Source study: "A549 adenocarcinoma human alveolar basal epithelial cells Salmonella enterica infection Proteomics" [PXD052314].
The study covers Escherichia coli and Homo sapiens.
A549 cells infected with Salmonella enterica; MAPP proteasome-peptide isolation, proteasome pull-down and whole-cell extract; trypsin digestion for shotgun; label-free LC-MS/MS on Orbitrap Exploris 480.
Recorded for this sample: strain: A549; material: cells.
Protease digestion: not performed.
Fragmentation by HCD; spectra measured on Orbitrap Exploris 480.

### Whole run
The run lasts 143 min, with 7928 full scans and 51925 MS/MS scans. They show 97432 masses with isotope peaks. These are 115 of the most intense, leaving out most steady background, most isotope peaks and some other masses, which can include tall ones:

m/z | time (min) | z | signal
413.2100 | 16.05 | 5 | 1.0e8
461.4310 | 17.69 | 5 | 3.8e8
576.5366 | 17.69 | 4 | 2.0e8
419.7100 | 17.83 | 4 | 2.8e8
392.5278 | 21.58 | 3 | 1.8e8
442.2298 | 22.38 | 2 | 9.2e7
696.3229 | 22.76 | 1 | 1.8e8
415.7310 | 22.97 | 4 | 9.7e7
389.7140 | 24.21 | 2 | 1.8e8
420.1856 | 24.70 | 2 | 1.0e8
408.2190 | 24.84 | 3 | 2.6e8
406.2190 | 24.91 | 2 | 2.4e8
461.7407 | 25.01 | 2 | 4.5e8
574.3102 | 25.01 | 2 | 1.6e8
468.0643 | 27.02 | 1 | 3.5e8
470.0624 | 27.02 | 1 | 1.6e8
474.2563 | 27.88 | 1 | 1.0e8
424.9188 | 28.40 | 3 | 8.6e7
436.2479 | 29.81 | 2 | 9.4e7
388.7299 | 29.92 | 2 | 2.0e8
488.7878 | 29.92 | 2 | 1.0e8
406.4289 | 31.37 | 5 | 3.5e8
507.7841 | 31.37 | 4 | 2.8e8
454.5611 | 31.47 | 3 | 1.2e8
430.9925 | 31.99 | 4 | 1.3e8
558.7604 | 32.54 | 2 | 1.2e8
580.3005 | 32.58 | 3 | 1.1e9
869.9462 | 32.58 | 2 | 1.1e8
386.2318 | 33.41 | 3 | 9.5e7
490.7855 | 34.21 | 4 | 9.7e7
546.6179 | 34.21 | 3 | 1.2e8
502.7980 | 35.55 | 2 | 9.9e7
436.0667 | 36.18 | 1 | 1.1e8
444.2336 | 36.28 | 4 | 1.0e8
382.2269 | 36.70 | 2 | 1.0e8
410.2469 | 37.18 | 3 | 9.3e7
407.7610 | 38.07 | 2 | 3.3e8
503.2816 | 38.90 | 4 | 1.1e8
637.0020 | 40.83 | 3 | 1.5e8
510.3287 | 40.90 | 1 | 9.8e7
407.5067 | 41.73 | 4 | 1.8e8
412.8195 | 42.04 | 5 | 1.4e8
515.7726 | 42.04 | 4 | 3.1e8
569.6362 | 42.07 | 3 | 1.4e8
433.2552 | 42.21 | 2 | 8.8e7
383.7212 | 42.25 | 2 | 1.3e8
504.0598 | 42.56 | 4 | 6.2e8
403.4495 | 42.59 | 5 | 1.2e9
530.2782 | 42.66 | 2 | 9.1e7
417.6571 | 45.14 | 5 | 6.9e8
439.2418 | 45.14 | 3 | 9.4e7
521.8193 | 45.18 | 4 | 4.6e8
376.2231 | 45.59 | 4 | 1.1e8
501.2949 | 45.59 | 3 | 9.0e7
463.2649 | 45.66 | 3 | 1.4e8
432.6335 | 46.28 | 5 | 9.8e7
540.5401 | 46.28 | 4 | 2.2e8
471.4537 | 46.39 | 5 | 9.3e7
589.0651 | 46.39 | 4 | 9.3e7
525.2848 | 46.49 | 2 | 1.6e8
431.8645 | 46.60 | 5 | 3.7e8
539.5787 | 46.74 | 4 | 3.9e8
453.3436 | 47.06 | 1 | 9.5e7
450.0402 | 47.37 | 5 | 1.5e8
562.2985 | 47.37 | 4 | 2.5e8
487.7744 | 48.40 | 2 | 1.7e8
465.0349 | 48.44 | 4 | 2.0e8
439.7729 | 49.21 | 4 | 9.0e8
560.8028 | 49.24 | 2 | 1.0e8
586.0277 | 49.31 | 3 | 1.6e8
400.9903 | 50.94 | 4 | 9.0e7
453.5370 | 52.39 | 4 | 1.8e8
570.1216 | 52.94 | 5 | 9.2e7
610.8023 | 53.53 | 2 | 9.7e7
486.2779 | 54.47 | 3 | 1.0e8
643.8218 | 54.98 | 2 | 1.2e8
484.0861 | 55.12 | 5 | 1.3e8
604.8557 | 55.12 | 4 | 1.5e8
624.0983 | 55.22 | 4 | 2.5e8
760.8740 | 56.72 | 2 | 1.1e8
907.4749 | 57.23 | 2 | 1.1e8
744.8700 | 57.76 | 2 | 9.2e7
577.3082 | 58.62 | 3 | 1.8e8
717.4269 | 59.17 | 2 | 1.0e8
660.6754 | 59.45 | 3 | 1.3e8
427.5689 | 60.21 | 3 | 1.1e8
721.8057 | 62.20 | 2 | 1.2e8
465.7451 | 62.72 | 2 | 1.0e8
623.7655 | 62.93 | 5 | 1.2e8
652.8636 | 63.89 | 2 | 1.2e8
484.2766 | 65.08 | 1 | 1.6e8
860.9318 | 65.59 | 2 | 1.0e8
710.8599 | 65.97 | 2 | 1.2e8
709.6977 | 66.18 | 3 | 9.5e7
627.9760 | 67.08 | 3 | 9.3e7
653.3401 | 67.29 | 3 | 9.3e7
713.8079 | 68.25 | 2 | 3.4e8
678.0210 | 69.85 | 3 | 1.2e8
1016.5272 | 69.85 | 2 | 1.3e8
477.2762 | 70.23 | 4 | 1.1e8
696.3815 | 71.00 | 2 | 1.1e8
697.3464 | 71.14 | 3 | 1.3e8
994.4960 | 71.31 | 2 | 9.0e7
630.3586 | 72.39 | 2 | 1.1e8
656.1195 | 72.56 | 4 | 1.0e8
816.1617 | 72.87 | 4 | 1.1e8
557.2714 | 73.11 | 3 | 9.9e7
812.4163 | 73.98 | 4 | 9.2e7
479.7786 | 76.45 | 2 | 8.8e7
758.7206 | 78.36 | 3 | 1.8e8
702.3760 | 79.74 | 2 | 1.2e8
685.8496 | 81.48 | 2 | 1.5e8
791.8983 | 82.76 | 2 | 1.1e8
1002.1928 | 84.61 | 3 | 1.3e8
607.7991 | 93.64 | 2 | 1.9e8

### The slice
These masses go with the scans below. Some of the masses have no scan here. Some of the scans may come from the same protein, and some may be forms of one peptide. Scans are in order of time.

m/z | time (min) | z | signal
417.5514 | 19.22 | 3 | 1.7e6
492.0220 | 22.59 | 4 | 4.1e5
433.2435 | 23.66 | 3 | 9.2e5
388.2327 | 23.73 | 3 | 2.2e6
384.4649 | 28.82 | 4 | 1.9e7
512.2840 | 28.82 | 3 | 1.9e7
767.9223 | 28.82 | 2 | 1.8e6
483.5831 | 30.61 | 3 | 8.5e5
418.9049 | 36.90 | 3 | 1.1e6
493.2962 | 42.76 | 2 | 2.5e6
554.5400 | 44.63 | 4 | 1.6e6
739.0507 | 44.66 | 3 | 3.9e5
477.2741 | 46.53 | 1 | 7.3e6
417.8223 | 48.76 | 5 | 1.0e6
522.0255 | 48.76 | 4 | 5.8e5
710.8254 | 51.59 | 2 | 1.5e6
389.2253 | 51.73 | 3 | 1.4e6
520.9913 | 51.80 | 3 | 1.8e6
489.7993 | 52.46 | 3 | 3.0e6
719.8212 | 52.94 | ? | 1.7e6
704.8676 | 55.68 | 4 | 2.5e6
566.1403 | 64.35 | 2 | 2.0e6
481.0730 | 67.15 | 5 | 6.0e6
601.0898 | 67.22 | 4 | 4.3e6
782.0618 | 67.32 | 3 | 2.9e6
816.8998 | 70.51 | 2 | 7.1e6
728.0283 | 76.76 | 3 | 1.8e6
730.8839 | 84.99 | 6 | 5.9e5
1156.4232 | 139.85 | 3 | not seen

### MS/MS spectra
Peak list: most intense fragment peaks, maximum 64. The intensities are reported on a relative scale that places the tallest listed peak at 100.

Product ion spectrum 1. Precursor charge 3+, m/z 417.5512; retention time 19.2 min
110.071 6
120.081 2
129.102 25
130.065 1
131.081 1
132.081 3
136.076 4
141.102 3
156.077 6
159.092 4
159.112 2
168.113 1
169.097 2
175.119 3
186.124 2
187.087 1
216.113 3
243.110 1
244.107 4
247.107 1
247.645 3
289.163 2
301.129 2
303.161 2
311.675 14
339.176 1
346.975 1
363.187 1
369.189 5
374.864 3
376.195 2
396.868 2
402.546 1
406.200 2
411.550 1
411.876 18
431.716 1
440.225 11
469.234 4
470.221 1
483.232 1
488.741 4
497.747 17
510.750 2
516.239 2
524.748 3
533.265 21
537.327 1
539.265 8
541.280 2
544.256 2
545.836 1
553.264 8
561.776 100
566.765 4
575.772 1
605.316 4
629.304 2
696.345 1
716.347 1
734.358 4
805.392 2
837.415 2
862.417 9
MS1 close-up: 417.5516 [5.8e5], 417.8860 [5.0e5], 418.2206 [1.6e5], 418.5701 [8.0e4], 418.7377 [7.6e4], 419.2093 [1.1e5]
Leading candidate: KGWGAEYRRQ [0.99]
Interpreted peaks:
| m/z | ion |
|---|---|
| 136.076 | imm. Y |
| 159.092 | imm. W |
| 168.113 | b2-H2O |
| 169.097 | b2-NH3 |
| 186.124 | b2 |
| 216.113 | GW-CO internal |
| 244.107 | GW internal |
| 301.129 | GWG internal |
| 303.161 | y4-NH3 2+ |
| 311.675 | y4 2+ |
| 376.195 | y5 2+ |
| 411.550 | precursor-H2O 3+ |
| 411.876 | precursor-NH3 3+ |
| 431.716 | y7-NH3 2+ |
| 440.225 | y7 2+ |
| 483.232 | b5-NH3 |
| 524.748 | y8-NH3 2+ |
| 533.265 | y8 2+ |
| 553.264 | y9-NH3 2+ |
| 561.776 | y9 2+ |
| 605.316 | y4-NH3 |
| 629.304 | b6 |
| 734.358 | y5-NH3 |
| 805.392 | y6-NH3 |
| 862.417 | y7-NH3 |

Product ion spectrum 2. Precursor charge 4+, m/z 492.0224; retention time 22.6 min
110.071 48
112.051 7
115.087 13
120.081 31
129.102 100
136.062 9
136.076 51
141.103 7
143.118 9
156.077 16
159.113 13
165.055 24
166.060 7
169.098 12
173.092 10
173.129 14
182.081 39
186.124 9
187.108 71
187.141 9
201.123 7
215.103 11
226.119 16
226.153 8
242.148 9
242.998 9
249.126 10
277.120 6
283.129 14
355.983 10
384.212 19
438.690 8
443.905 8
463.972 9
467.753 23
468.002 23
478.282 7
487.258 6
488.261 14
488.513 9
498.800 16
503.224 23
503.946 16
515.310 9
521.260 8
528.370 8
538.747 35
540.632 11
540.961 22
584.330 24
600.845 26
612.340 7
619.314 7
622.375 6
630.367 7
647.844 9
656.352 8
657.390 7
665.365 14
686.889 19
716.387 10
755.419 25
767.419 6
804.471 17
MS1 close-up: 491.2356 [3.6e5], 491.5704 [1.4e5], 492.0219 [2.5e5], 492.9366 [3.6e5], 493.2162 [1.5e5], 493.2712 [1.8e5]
Leading candidate: DVIQHETIGKKFEKRH [0.90]
Interpreted peaks:
| m/z | ion |
|---|---|
| 110.071 | imm. H |
| 120.081 | imm. F |
| 156.077 | y1 |
| 187.108 | a2 |
| 215.103 | b2 |
| 478.282 | y7-NH3 2+ |
| 503.946 | y12 3+ |
| 584.330 | y14 3+ |
| 622.375 | y10 2+ |
| 686.889 | y11 2+ |
| 716.387 | y5 |
| 755.419 | y12 2+ |

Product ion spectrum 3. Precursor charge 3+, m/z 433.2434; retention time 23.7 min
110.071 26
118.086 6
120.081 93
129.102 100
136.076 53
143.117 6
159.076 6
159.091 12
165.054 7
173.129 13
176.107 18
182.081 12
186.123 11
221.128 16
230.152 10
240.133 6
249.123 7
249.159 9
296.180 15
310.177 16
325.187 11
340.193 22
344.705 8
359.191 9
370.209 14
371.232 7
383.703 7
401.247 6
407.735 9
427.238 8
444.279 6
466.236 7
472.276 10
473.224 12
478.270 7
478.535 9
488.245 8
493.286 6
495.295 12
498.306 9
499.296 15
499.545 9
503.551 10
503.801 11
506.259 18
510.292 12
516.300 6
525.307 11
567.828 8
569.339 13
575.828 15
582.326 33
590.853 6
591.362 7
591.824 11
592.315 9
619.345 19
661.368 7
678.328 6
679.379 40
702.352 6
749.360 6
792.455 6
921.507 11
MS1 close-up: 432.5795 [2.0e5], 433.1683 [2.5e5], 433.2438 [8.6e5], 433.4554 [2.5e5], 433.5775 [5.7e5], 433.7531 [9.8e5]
Leading candidate: FTKELPSGKKY [0.99]
Interpreted peaks:
| m/z | ion |
|---|---|
| 120.081 | imm. F |
| 136.076 | imm. Y |
| 182.081 | y1 |
| 186.123 | GK internal |
| 221.128 | a2 |
| 230.152 | TK internal |
| 249.123 | b2 |
| 310.177 | y2 |
| 340.193 | y6 2+ |
| 359.191 | TKE internal |
| 370.209 | PSGK internal |
| 371.232 | KEL internal |
| 427.238 | precursor-H2O 3+ |
| 472.276 | TKEL internal |
| 478.270 | y4-NH3 |
| 495.295 | y4 |
| 498.306 | PSGKK internal |
| 506.259 | b4 |
| 516.300 | y9-H2O 2+ |
| 525.307 | y9 2+ |
| 575.828 | y10 2+ |
| 582.326 | y5 |
| 619.345 | b5 |
| 661.368 | y6-H2O |
| 679.379 | y6 |
| 792.455 | y7 |
| 921.507 | y8 |

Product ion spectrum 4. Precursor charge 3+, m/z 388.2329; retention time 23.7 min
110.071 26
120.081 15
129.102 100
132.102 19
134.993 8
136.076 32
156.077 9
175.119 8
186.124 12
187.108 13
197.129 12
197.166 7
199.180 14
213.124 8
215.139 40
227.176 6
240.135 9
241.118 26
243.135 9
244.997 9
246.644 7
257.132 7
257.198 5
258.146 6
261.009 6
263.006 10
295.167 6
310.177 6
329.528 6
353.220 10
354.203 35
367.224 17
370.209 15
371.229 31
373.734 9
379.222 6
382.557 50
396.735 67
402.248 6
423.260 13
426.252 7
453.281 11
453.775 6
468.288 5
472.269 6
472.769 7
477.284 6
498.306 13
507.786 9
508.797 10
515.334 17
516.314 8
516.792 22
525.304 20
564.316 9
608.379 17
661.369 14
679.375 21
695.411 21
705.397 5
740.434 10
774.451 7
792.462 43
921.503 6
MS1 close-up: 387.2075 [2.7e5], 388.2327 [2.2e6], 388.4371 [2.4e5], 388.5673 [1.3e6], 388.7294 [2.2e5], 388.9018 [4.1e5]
Leading candidate: KELPSGKKYL [0.99]
Interpreted peaks:
| m/z | ion |
|---|---|
| 132.102 | y1 |
| 136.076 | imm. Y |
| 186.124 | GK internal |
| 215.139 | EL-CO internal |
| 240.135 | b2-H2O |
| 241.118 | b2-NH3 |
| 243.135 | EL internal |
| 257.198 | KK internal |
| 258.146 | b2 |
| 295.167 | y2 |
| 353.220 | b3-H2O |
| 354.203 | b3-NH3 |
| 370.209 | PSGK internal |
| 371.229 | b3 |
| 382.557 | precursor-NH3 3+ |
| 396.735 | y7 2+ |
| 423.260 | y3 |
| 426.252 | b8-NH3 2+ |
| 453.281 | y8 2+ |
| 468.288 | b4 |
| 477.284 | GKKY internal |
| 498.306 | PSGKK internal |
| 507.786 | b9-NH3 2+ |
| 508.797 | y9-H2O 2+ |
| 608.379 | y5 |
| 661.369 | PSGKKY internal |
| 695.411 | y6 |
| 740.434 | b7 |
| 774.451 | y7-H2O |
| 792.462 | y7 |

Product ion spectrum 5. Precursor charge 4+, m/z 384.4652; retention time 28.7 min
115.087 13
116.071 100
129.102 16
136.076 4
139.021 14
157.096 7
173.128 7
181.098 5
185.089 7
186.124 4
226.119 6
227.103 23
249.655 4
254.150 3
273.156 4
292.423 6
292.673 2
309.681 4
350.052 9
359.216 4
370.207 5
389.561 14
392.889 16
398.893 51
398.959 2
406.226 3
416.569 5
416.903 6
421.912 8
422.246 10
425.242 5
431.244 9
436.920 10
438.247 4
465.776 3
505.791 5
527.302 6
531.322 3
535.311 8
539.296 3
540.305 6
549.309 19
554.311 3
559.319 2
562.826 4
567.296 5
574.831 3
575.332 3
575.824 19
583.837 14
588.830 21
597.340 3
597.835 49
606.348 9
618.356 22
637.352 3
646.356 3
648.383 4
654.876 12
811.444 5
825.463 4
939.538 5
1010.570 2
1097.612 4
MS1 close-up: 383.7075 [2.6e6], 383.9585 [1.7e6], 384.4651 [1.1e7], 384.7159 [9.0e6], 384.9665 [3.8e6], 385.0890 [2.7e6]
Leading candidate: PSGKKYLRYTPQP [0.99]
Interpreted peaks:
| m/z | ion |
|---|---|
| 116.071 | y1 |
| 136.076 | imm. Y |
| 157.096 | a2 |
| 185.089 | b2 |
| 186.124 | GK internal |
| 226.119 | y2-H2O |
| 227.103 | y2-NH3 |
| 249.655 | b5 2+ |
| 273.156 | SGK internal |
| 370.207 | b4 |
| 398.893 | b10 3+ |
| 431.244 | b11 3+ |
| 465.776 | b8 2+ |
| 588.830 | b10-H2O 2+ |
| 597.835 | b10 2+ |
| 637.352 | b11-H2O 2+ |
| 646.356 | b11 2+ |

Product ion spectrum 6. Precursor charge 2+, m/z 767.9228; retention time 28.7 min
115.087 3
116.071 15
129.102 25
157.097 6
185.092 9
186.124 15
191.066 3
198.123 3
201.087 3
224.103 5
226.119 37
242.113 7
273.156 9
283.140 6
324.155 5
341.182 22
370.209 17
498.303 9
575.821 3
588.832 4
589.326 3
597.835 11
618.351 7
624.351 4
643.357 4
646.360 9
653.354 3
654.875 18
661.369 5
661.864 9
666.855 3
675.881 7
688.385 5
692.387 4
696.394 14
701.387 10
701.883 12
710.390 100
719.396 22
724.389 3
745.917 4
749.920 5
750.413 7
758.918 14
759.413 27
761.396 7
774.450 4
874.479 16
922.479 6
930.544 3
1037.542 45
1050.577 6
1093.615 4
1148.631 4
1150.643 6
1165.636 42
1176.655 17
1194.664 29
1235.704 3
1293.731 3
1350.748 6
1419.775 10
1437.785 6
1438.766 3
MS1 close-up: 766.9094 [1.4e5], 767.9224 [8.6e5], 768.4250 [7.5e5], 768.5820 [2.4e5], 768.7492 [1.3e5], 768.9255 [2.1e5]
Same neutral mass as scan 5, at another charge and at about the same time. Shared peaks include that scan's b2, b4, b10 2+, b11 2+ and y1.
Leading candidate: PSGKKYLRYTPQP [0.99]
Interpreted peaks:
| m/z | ion |
|---|---|
| 116.071 | y1 |
| 157.097 | a2 |
| 185.092 | b2 |
| 186.124 | GK internal |
| 224.103 | b3-H2O |
| 226.119 | y2-H2O |
| 242.113 | b3 |
| 273.156 | SGK internal |
| 324.155 | y3-NH3 |
| 341.182 | y3 |
| 370.209 | b4 |
| 498.303 | b5 |
| 588.832 | b10-H2O 2+ |
| 589.326 | b10-NH3 2+ |
| 597.835 | b10 2+ |
| 643.357 | b6-H2O |
| 646.360 | b11 2+ |
| 661.369 | b6 |
| 675.881 | y11 2+ |
| 701.387 | b12-H2O 2+ |
| 701.883 | b12-NH3 2+ |
| 710.390 | b12 2+ |
| 719.396 | y12 2+ |
| 758.918 | precursor-H2O 2+ |
| 759.413 | precursor-NH3 2+ |
| 761.396 | y6 |
| 774.450 | b7 |
| 874.479 | y7 |
| 930.544 | b8 |
| 1037.542 | y8 |
| 1093.615 | b9 |
| 1165.636 | y9 |
| 1176.655 | b10-H2O |
| 1194.664 | b10 |
| 1293.731 | y10 |
| 1350.748 | y11 |
| 1419.775 | b12 |
| 1437.785 | y12 |

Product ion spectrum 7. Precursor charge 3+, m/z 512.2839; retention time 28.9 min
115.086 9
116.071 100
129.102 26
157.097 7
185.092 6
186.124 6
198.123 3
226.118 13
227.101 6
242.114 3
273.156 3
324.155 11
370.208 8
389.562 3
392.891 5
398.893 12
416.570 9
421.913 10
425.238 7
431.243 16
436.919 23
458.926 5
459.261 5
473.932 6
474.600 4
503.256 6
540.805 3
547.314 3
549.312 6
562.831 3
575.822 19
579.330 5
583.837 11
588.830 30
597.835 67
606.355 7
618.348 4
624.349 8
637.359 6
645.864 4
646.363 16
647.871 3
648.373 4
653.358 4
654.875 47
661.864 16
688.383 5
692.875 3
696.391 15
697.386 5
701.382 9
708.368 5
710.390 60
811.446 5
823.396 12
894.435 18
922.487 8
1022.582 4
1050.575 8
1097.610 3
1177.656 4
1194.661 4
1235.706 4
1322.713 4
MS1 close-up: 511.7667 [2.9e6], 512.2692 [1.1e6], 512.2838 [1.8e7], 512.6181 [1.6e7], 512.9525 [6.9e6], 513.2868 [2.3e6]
The same neutral mass as scan 6, at another charge and at about the same time. Shared peaks include that scan's b2, b3, b4, b10, b10 2+, b11 2+, b12 2+ and y1.
Leading candidate: PSGKKYLRYTPQP [0.99]
Interpreted peaks:
| m/z | ion |
|---|---|
| 116.071 | y1 |
| 157.097 | a2 |
| 185.092 | b2 |
| 186.124 | GK internal |
| 226.118 | y2-H2O |
| 227.101 | y2-NH3 |
| 242.114 | b3 |
| 273.156 | SGK internal |
| 324.155 | y3-NH3 |
| 370.208 | b4 |
| 547.314 | b9 2+ |
| 588.830 | b10-H2O 2+ |
| 597.835 | b10 2+ |
| 637.359 | b11-H2O 2+ |
| 646.363 | b11 2+ |
| 701.382 | b12-H2O 2+ |
| 710.390 | b12 2+ |
| 1194.661 | b10 |

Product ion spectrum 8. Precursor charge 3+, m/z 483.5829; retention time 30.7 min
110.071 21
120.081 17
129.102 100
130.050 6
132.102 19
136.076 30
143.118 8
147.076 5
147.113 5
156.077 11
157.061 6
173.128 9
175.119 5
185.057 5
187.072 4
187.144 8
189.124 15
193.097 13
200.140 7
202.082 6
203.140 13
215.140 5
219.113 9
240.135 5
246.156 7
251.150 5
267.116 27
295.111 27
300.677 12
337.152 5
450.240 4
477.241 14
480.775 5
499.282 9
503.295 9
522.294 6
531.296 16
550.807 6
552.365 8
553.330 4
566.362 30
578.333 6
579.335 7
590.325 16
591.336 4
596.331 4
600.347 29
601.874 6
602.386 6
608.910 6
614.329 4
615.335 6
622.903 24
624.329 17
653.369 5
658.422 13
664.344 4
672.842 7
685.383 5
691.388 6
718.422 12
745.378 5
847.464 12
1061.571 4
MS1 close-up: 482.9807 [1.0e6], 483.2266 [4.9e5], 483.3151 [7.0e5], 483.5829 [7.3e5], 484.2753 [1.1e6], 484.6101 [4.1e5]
Leading candidate: SNGETLEKITNSR [0.99]
Interpreted peaks:
| m/z | ion |
|---|---|
| 175.119 | y1 |
| 185.057 | b2-NH3 |
| 202.082 | b2 |
| 477.241 | y4 |
| 480.775 | y8 2+ |
| 522.294 | y9-H2O 2+ |
| 531.296 | y9 2+ |
| 590.325 | y5 |
| 615.335 | y11-H2O 2+ |
| 624.329 | y11 2+ |
| 672.842 | y12-NH3 2+ |
| 718.422 | y6 |
| 847.464 | y7 |

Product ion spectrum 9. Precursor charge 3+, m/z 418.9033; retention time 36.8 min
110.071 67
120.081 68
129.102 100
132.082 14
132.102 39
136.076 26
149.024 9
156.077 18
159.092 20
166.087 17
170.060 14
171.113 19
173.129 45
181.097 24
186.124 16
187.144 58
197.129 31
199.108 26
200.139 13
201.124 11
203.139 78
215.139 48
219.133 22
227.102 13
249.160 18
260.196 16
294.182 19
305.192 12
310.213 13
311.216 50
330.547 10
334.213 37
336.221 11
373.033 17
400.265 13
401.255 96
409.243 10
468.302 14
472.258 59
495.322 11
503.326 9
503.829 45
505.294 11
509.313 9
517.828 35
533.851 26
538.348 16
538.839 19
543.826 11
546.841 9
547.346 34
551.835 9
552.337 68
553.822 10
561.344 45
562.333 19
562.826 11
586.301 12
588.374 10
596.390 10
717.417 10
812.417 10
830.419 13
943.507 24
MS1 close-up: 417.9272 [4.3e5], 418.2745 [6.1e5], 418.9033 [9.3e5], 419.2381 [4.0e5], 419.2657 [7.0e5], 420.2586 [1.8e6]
Leading candidate: PTIPEEEAKKL [0.99]
Interpreted peaks:
| m/z | ion |
|---|---|
| 132.102 | y1 |
| 171.113 | a2 |
| 181.097 | b2-H2O |
| 199.108 | b2 |
| 260.196 | y2 |
| 294.182 | b3-H2O |
| 409.243 | b4 |
| 472.258 | y8 2+ |
| 588.374 | y5 |
| 717.417 | y6 |
| 943.507 | y8 |

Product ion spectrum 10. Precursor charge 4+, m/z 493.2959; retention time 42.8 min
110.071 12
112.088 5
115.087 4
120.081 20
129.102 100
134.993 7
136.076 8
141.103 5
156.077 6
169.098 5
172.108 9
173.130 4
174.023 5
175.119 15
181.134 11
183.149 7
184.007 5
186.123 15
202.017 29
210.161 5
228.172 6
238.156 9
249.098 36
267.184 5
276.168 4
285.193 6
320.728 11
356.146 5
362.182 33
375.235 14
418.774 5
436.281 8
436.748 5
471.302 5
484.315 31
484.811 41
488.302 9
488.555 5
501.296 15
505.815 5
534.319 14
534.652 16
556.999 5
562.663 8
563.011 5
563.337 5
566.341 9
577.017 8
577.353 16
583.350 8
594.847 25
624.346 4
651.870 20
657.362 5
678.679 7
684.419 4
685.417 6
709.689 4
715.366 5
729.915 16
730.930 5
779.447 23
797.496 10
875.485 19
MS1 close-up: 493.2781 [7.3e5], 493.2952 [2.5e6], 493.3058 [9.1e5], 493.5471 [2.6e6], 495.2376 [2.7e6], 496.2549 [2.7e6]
Leading candidate: no confident match

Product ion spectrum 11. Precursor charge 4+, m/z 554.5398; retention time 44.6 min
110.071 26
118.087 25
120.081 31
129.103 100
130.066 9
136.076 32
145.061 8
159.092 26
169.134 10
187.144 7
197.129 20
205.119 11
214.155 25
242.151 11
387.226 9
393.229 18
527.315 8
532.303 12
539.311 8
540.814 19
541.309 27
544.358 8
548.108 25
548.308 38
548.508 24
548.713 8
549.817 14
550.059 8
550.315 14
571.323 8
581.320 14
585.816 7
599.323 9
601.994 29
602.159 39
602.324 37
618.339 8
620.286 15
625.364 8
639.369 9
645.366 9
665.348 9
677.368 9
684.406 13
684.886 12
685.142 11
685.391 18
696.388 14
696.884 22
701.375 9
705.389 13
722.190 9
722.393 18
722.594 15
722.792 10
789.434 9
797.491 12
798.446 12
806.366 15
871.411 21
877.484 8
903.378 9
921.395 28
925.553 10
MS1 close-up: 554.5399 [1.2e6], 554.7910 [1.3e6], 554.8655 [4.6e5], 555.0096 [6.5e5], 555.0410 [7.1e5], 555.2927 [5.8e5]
Leading candidate: QLTAEKRVATPVDWKDGDSV [0.90]
Interpreted peaks:
| m/z | ion |
|---|---|
| 118.087 | y1 |
| 159.092 | imm. W |
| 205.119 | y2 |
| 214.155 | a2 |
| 242.151 | b2 |
| 540.814 | b10-H2O 2+ |
| 541.309 | b10-NH3 2+ |
| 549.817 | b10 2+ |
| 550.315 | b10 2+ iso1 |
| 620.286 | y6 |
| 639.369 | b12-NH3 2+ |
| 696.388 | b13-H2O 2+ |
| 696.884 | b13-NH3 2+ |
| 705.389 | b13 2+ |
| 789.434 | b14-H2O 2+ |
| 806.366 | y7 |
| 903.378 | y8-H2O |
| 921.395 | y8 |

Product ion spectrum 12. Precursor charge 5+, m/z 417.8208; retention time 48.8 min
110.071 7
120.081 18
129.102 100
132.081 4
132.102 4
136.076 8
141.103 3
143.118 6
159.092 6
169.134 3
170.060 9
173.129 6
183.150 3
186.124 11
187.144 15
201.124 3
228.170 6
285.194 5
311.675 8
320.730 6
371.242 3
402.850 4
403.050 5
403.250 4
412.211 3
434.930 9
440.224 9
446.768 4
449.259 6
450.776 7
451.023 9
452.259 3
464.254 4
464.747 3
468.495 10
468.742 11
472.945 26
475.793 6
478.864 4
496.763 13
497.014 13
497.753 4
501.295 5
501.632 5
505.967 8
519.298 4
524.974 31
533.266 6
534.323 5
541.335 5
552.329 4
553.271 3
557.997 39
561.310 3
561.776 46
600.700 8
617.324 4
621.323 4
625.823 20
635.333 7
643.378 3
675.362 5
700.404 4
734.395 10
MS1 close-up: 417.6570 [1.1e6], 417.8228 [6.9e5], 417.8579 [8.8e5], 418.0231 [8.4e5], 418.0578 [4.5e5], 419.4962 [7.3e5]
Compared with scan 1, the neutral mass is about 834.44 Da heavier. Recurring here: scan 1's y4 2+, y7 2+, y8 2+ and y9 2+.
Leading candidate: TIRMSFVKGWGAEYRRQ [0.90]
Interpreted peaks:
| m/z | ion |
|---|---|
| 120.081 | imm. F |
| 136.076 | imm. Y |
| 159.092 | imm. W |
| 186.124 | b3 2+ |
| 187.144 | a2 |
| 285.194 | VKG internal |
| 311.675 | y4 2+ |
| 371.242 | b3 |
| 440.224 | y7 2+ |
| 533.266 | y8 2+ |
| 561.776 | y9 2+ |
| 625.823 | y10 2+ |
| 675.362 | y11 2+ |

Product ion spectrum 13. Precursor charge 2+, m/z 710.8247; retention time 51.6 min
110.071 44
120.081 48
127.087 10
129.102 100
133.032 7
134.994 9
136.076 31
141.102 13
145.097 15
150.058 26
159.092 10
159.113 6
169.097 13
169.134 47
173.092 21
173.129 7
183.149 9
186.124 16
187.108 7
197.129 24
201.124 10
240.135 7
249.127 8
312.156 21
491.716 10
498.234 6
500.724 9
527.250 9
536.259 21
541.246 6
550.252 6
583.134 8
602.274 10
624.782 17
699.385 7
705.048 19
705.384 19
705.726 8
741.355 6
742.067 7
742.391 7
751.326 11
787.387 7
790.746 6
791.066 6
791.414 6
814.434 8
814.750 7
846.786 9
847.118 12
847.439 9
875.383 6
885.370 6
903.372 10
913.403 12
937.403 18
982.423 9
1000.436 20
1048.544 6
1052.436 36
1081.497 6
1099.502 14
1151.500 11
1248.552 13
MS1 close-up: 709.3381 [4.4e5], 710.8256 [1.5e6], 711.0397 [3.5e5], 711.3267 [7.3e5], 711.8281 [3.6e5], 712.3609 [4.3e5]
Leading candidate: ATPVDWKDGDSVM [0.99]
Interpreted peaks:
| m/z | ion |
|---|---|
| 145.097 | a2 |
| 150.058 | y1 |
| 159.092 | imm. W |
| 173.092 | b2 |
| 249.127 | y2 |
| 312.156 | PVD internal |
| 498.234 | PVDW internal |
| 624.782 | y11 2+ |
| 741.355 | PVDWKD internal |
| 751.326 | y7 |
| 937.403 | y8 |
| 1052.436 | y9 |
| 1151.500 | y10 |
| 1248.552 | y11 |

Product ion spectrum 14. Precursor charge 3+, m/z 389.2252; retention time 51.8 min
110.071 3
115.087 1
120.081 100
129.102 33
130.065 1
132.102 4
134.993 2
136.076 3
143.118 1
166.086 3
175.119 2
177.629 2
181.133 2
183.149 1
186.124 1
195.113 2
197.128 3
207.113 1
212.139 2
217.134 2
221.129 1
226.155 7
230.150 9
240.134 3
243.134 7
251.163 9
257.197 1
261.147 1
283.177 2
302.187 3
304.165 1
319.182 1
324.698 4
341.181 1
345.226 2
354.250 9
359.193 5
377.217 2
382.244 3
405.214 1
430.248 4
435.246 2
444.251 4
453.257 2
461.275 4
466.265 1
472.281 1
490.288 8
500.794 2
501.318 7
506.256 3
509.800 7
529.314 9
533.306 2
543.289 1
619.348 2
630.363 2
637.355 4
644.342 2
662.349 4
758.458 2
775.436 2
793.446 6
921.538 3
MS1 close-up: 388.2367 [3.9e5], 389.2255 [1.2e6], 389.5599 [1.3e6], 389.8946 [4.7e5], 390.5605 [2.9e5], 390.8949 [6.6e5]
Leading candidate: FPKGVFTKEL [0.99]
Interpreted peaks:
| m/z | ion |
|---|---|
| 120.081 | imm. F |
| 132.102 | y1 |
| 186.124 | KG internal |
| 207.113 | b4-NH3 2+ |
| 212.139 | TK-H2O internal |
| 217.134 | a2 |
| 226.155 | PK internal |
| 230.150 | TK internal |
| 243.134 | y2-H2O |
| 261.147 | y2 |
| 283.177 | PKG internal |
| 304.165 | GVF internal |
| 319.182 | y5 2+ |
| 341.181 | TKE-H2O internal |
| 345.226 | a3 |
| 359.193 | TKE internal |
| 377.217 | FTK internal |
| 382.244 | PKGV internal |
| 405.214 | GVFT internal |
| 430.248 | b4 |
| 461.275 | y8 2+ |
| 472.281 | y4-H2O |
| 490.288 | y4 |
| 500.794 | y9-H2O 2+ |
| 501.318 | a5 |
| 509.800 | y9 2+ |
| 529.314 | b5 |
| 619.348 | y5-H2O |
| 630.363 | PKGVFT internal |
| 637.355 | y5 |
| 775.436 | y7-H2O |
| 793.446 | y7 |
| 921.538 | y8 |

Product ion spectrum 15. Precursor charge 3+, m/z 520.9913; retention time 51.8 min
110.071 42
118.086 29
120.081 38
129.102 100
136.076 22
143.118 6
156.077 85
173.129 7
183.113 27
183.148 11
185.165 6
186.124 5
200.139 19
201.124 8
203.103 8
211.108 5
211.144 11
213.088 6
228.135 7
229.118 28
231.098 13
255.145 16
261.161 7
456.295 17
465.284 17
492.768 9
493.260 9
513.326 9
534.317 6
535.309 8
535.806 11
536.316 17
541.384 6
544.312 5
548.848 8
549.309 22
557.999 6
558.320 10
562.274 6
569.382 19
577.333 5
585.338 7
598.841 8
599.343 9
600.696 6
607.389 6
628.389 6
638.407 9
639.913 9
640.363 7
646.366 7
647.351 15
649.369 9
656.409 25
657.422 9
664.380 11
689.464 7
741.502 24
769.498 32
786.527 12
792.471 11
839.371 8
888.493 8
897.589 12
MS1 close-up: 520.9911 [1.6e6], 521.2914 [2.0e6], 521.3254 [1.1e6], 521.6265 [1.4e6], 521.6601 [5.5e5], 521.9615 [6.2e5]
Leading candidate: RSVLISLKQAPLVH [0.99]
Interpreted peaks:
| m/z | ion |
|---|---|
| 110.071 | imm. H |
| 156.077 | y1 |
| 255.145 | y2 |
| 456.295 | b4 |
| 465.284 | y4 |
| 513.326 | b9 2+ |
| 536.316 | y5 |
| 541.384 | a5 |
| 548.848 | b10 2+ |
| 569.382 | b5 |
| 638.407 | b6-H2O |
| 647.351 | y6-NH3 |
| 656.409 | b6 |
| 664.380 | y6 |
| 741.502 | a7 |
| 769.498 | b7 |
| 792.471 | y7 |
| 897.589 | b8 |

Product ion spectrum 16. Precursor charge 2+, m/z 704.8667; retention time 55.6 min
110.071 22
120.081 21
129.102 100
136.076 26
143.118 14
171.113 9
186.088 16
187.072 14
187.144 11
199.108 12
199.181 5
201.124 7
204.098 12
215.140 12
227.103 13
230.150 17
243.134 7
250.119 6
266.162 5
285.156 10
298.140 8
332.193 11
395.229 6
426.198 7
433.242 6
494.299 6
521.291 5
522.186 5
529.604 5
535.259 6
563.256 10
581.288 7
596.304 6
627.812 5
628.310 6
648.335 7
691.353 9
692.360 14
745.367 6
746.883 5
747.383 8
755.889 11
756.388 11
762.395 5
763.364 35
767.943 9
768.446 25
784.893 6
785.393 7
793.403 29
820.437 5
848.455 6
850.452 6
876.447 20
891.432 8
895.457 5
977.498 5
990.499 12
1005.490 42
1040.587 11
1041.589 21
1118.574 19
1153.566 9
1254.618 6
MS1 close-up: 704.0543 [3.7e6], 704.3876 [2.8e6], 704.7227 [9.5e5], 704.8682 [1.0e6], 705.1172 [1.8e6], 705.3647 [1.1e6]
Leading candidate: unidentified

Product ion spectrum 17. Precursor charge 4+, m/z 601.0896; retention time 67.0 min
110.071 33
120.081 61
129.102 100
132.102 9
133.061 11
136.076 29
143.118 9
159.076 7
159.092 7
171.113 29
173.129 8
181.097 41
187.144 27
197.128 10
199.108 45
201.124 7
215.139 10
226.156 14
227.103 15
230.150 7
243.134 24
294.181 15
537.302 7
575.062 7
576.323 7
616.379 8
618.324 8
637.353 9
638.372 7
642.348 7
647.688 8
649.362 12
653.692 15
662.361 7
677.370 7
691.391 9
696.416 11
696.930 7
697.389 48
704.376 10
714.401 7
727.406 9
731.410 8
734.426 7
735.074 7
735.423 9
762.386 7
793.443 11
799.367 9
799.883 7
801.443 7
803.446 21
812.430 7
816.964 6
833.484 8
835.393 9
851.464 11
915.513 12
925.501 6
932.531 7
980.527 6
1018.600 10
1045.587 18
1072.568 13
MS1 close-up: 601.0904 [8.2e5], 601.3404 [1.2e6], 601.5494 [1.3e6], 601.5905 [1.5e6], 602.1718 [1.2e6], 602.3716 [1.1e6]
Relative to scan 9, the neutral mass is about 1146.64 Da heavier. The peaks in common include scan 9's b2 and y1. Shifted by that mass, divided by the ion's charge: scan 9's y8 2+ to 1045.587 (y18 2+ here).
Leading candidate: PTIPEEEAKKLFPKGVFTKEL [0.90]
Interpreted peaks:
| m/z | ion |
|---|---|
| 120.081 | imm. F |
| 132.102 | y1 |
| 171.113 | a2 |
| 181.097 | b2-H2O |
| 199.108 | b2 |
| 243.134 | y2-H2O |
| 294.181 | b3-H2O |
| 637.353 | y5 |
| 697.389 | y18 3+ |
| 714.401 | b19 3+ |
| 735.074 | y19 3+ |
| 793.443 | y7 |
| 932.531 | y16 2+ |
| 1018.600 | y9 |
| 1045.587 | y18 2+ |

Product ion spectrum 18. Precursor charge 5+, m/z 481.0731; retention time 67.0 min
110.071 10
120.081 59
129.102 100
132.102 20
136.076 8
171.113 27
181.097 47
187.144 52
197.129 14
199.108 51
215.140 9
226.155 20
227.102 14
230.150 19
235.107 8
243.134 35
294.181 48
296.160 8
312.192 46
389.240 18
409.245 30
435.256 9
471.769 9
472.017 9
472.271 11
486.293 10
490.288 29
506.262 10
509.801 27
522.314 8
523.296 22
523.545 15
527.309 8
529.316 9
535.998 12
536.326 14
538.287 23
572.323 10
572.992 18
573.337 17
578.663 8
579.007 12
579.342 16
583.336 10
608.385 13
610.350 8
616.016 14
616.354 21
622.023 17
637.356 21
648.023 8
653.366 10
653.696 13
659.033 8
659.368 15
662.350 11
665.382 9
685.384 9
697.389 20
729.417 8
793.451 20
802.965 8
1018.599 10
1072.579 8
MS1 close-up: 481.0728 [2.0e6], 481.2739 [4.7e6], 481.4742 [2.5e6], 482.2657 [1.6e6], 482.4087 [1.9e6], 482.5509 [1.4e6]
The same neutral mass as scan 17, in a different charge state and at about the same time. Recurring here: scan 17's b2, y1, y5, y7, y9 and y18 3+.
Leading candidate: PTIPEEEAKKLFPKGVFTKEL [0.99]
Interpreted peaks:
| m/z | ion |
|---|---|
| 120.081 | imm. F |
| 132.102 | y1 |
| 171.113 | a2 |
| 181.097 | b2-H2O |
| 187.144 | TI-CO internal |
| 197.129 | TI-H2O internal |
| 199.108 | b2 |
| 215.140 | TI internal |
| 226.155 | PK internal |
| 227.102 | PE internal |
| 230.150 | TK internal |
| 243.134 | y2-H2O |
| 294.181 | b3-H2O |
| 312.192 | b3 |
| 389.240 | y3 |
| 409.245 | b4 |
| 490.288 | y4 |
| 506.262 | FTKE internal |
| 509.801 | y9 2+ |
| 529.316 | PKGVF internal |
| 535.998 | y14 3+ |
| 538.287 | b5 |
| 579.007 | y15 3+ |
| 579.342 | y15 3+ iso1 |
| 583.336 | y10 2+ |
| 622.023 | y16 3+ |
| 637.356 | y5 |
| 697.389 | y18 3+ |
| 793.451 | y7 |
| 1018.599 | y9 |

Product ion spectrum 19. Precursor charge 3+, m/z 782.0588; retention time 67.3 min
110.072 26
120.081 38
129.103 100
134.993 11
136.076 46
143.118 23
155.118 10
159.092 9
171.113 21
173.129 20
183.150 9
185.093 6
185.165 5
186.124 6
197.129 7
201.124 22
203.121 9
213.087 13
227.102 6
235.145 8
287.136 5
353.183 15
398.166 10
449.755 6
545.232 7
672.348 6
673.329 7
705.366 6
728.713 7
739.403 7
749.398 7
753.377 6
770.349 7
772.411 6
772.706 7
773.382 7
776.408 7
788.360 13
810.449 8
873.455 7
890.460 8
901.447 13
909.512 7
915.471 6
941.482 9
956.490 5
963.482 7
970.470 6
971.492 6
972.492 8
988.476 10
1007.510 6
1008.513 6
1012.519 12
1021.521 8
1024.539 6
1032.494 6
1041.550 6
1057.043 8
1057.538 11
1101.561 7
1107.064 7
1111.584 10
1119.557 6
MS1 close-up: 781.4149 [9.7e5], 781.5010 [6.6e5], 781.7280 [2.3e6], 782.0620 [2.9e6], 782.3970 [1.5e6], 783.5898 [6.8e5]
Leading candidate: no reliable match

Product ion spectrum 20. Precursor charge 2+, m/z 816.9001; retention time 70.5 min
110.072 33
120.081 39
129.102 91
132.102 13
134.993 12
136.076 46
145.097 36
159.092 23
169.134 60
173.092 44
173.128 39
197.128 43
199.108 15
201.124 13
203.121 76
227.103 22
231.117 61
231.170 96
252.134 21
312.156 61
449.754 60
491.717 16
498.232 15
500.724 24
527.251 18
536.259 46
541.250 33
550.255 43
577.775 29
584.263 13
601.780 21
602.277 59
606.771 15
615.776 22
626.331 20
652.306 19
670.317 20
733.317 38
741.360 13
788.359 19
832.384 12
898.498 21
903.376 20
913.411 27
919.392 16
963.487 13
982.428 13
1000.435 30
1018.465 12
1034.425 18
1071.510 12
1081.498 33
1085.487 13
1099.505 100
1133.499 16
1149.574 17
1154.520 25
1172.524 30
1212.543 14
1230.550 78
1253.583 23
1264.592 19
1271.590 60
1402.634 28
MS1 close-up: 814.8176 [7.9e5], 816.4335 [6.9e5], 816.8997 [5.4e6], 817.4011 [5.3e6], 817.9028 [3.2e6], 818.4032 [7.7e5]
Against scan 13, this peptide measures about 212.15 Da heavier. Recurring here: that scan's b2. Shifted by that mass: scan 13's y7 to 963.487 (y9 here), y8 to 1149.574 (y10 here), y9 to 1264.592 (y11 here).
Leading candidate: ATPVDWKDGDSVMVL [0.99]
Interpreted peaks:
| m/z | ion |
|---|---|
| 132.102 | y1 |
| 145.097 | a2 |
| 159.092 | imm. W |
| 173.092 | b2 |
| 231.170 | y2 |
| 252.134 | b3-H2O |
| 312.156 | PVD internal |
| 498.232 | PVDW internal |
| 626.331 | PVDWK internal |
| 652.306 | b6-H2O |
| 670.317 | b6 |
| 741.360 | PVDWKD internal |
| 963.487 | y9 |
| 1085.487 | b10 |
| 1149.574 | y10 |
| 1154.520 | b11-H2O |
| 1172.524 | b11 |
| 1253.583 | b12-H2O |
| 1264.592 | y11 |
| 1271.590 | b12 |
| 1402.634 | b13 |

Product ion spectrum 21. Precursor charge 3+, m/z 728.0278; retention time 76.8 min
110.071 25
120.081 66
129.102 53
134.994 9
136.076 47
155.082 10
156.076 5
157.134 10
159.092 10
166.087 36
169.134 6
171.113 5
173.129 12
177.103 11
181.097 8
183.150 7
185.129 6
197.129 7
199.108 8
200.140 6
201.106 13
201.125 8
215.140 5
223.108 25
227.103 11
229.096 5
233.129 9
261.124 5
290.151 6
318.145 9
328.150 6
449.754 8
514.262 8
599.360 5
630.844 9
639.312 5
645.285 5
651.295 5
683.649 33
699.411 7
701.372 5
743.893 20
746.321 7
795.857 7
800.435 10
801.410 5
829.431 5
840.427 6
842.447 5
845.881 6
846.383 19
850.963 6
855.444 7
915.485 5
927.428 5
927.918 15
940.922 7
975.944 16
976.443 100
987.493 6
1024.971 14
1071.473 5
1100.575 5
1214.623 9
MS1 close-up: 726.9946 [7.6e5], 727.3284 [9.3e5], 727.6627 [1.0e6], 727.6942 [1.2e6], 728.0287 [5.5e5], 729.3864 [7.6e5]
Leading candidate: no reliable match

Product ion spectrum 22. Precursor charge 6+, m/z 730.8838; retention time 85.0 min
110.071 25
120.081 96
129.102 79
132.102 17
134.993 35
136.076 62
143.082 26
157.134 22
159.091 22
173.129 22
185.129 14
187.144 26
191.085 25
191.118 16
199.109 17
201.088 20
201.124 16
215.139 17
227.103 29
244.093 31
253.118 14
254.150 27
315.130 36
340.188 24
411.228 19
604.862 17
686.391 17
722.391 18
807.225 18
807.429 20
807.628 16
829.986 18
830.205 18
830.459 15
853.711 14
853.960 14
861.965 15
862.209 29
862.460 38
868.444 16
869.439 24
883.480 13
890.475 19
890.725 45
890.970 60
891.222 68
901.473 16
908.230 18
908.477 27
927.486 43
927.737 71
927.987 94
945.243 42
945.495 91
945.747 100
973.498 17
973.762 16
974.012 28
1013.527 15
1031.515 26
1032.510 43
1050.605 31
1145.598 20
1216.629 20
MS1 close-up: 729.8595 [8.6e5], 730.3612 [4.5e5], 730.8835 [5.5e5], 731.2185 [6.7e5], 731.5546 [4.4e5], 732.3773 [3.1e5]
Leading candidate: not identified

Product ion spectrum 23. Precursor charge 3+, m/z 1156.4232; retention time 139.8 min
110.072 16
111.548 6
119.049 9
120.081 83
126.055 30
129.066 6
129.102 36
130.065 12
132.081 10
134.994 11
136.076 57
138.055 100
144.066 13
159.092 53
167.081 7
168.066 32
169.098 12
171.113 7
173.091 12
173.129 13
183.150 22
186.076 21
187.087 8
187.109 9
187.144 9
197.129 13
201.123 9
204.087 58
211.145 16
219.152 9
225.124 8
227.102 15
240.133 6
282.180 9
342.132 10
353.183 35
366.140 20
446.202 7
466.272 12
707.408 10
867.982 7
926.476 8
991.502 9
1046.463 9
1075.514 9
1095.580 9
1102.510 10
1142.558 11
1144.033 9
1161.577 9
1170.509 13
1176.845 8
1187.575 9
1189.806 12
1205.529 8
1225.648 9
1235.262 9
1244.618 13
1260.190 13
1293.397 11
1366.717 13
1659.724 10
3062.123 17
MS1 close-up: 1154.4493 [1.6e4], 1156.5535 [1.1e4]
Leading candidate: no reliable match

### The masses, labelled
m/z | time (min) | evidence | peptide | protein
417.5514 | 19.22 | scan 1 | KGWGAEYRRQ | SMAD2 (or a close relative)
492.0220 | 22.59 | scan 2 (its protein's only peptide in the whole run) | DVIQHETIGKKFEKRH | XRCC5 (rests on one peptide)
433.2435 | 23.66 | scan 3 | FTKELPSGKKY | PRDX6
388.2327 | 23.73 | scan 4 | KELPSGKKYL | PRDX6
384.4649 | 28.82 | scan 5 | PSGKKYLRYTPQP | PRDX6
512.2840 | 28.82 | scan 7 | PSGKKYLRYTPQP | PRDX6
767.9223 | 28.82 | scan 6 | PSGKKYLRYTPQP | PRDX6
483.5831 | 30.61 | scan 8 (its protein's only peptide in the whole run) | SNGETLEKITNSR | MIEN1 (rests on one peptide)
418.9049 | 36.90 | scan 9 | PTIPEEEAKKL | PRDX6
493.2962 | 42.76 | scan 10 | unknown | -
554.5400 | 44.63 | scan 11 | QLTAEKRVATPVDWKDGDSV | PRDX6
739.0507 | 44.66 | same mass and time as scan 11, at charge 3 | QLTAEKRVATPVDWKDGDSV | PRDX6
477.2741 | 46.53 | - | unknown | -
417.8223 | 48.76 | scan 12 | TIRMSFVKGWGAEYRRQ | SMAD2 (or a close relative)
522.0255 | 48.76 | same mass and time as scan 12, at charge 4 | TIRMSFVKGWGAEYRRQ | SMAD2 (or a close relative)
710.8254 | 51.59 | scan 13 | ATPVDWKDGDSVM | PRDX6
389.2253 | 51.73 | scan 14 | FPKGVFTKEL | PRDX6
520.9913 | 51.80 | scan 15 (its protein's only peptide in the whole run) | RSVLISLKQAPLVH | CLTA (rests on one peptide)
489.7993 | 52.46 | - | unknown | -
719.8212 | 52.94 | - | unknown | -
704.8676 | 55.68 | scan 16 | unknown | -
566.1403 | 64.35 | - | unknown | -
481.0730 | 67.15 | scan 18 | PTIPEEEAKKLFPKGVFTKEL | PRDX6
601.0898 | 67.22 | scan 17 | PTIPEEEAKKLFPKGVFTKEL | PRDX6
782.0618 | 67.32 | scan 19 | unknown | -
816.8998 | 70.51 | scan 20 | ATPVDWKDGDSVMVL | PRDX6
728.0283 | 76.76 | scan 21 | unknown | -
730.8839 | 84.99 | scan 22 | unknown | -
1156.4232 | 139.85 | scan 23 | unknown | -

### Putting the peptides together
- Scans 1 and 12: 2 peptides of Mothers against decapentaplegic homolog 2 (SMAD2, Q15796). These scans cover residues 413-429 of its 467 residues. Each could also come from a close relative.
- Scans 3, 4, 5, 6, 7, 9, 11, 13, 14, 17, 18 and 20: 9 peptides of Peroxiredoxin-6 (PRDX6, P30041). These scans cover residues 168-224 of its 224 residues.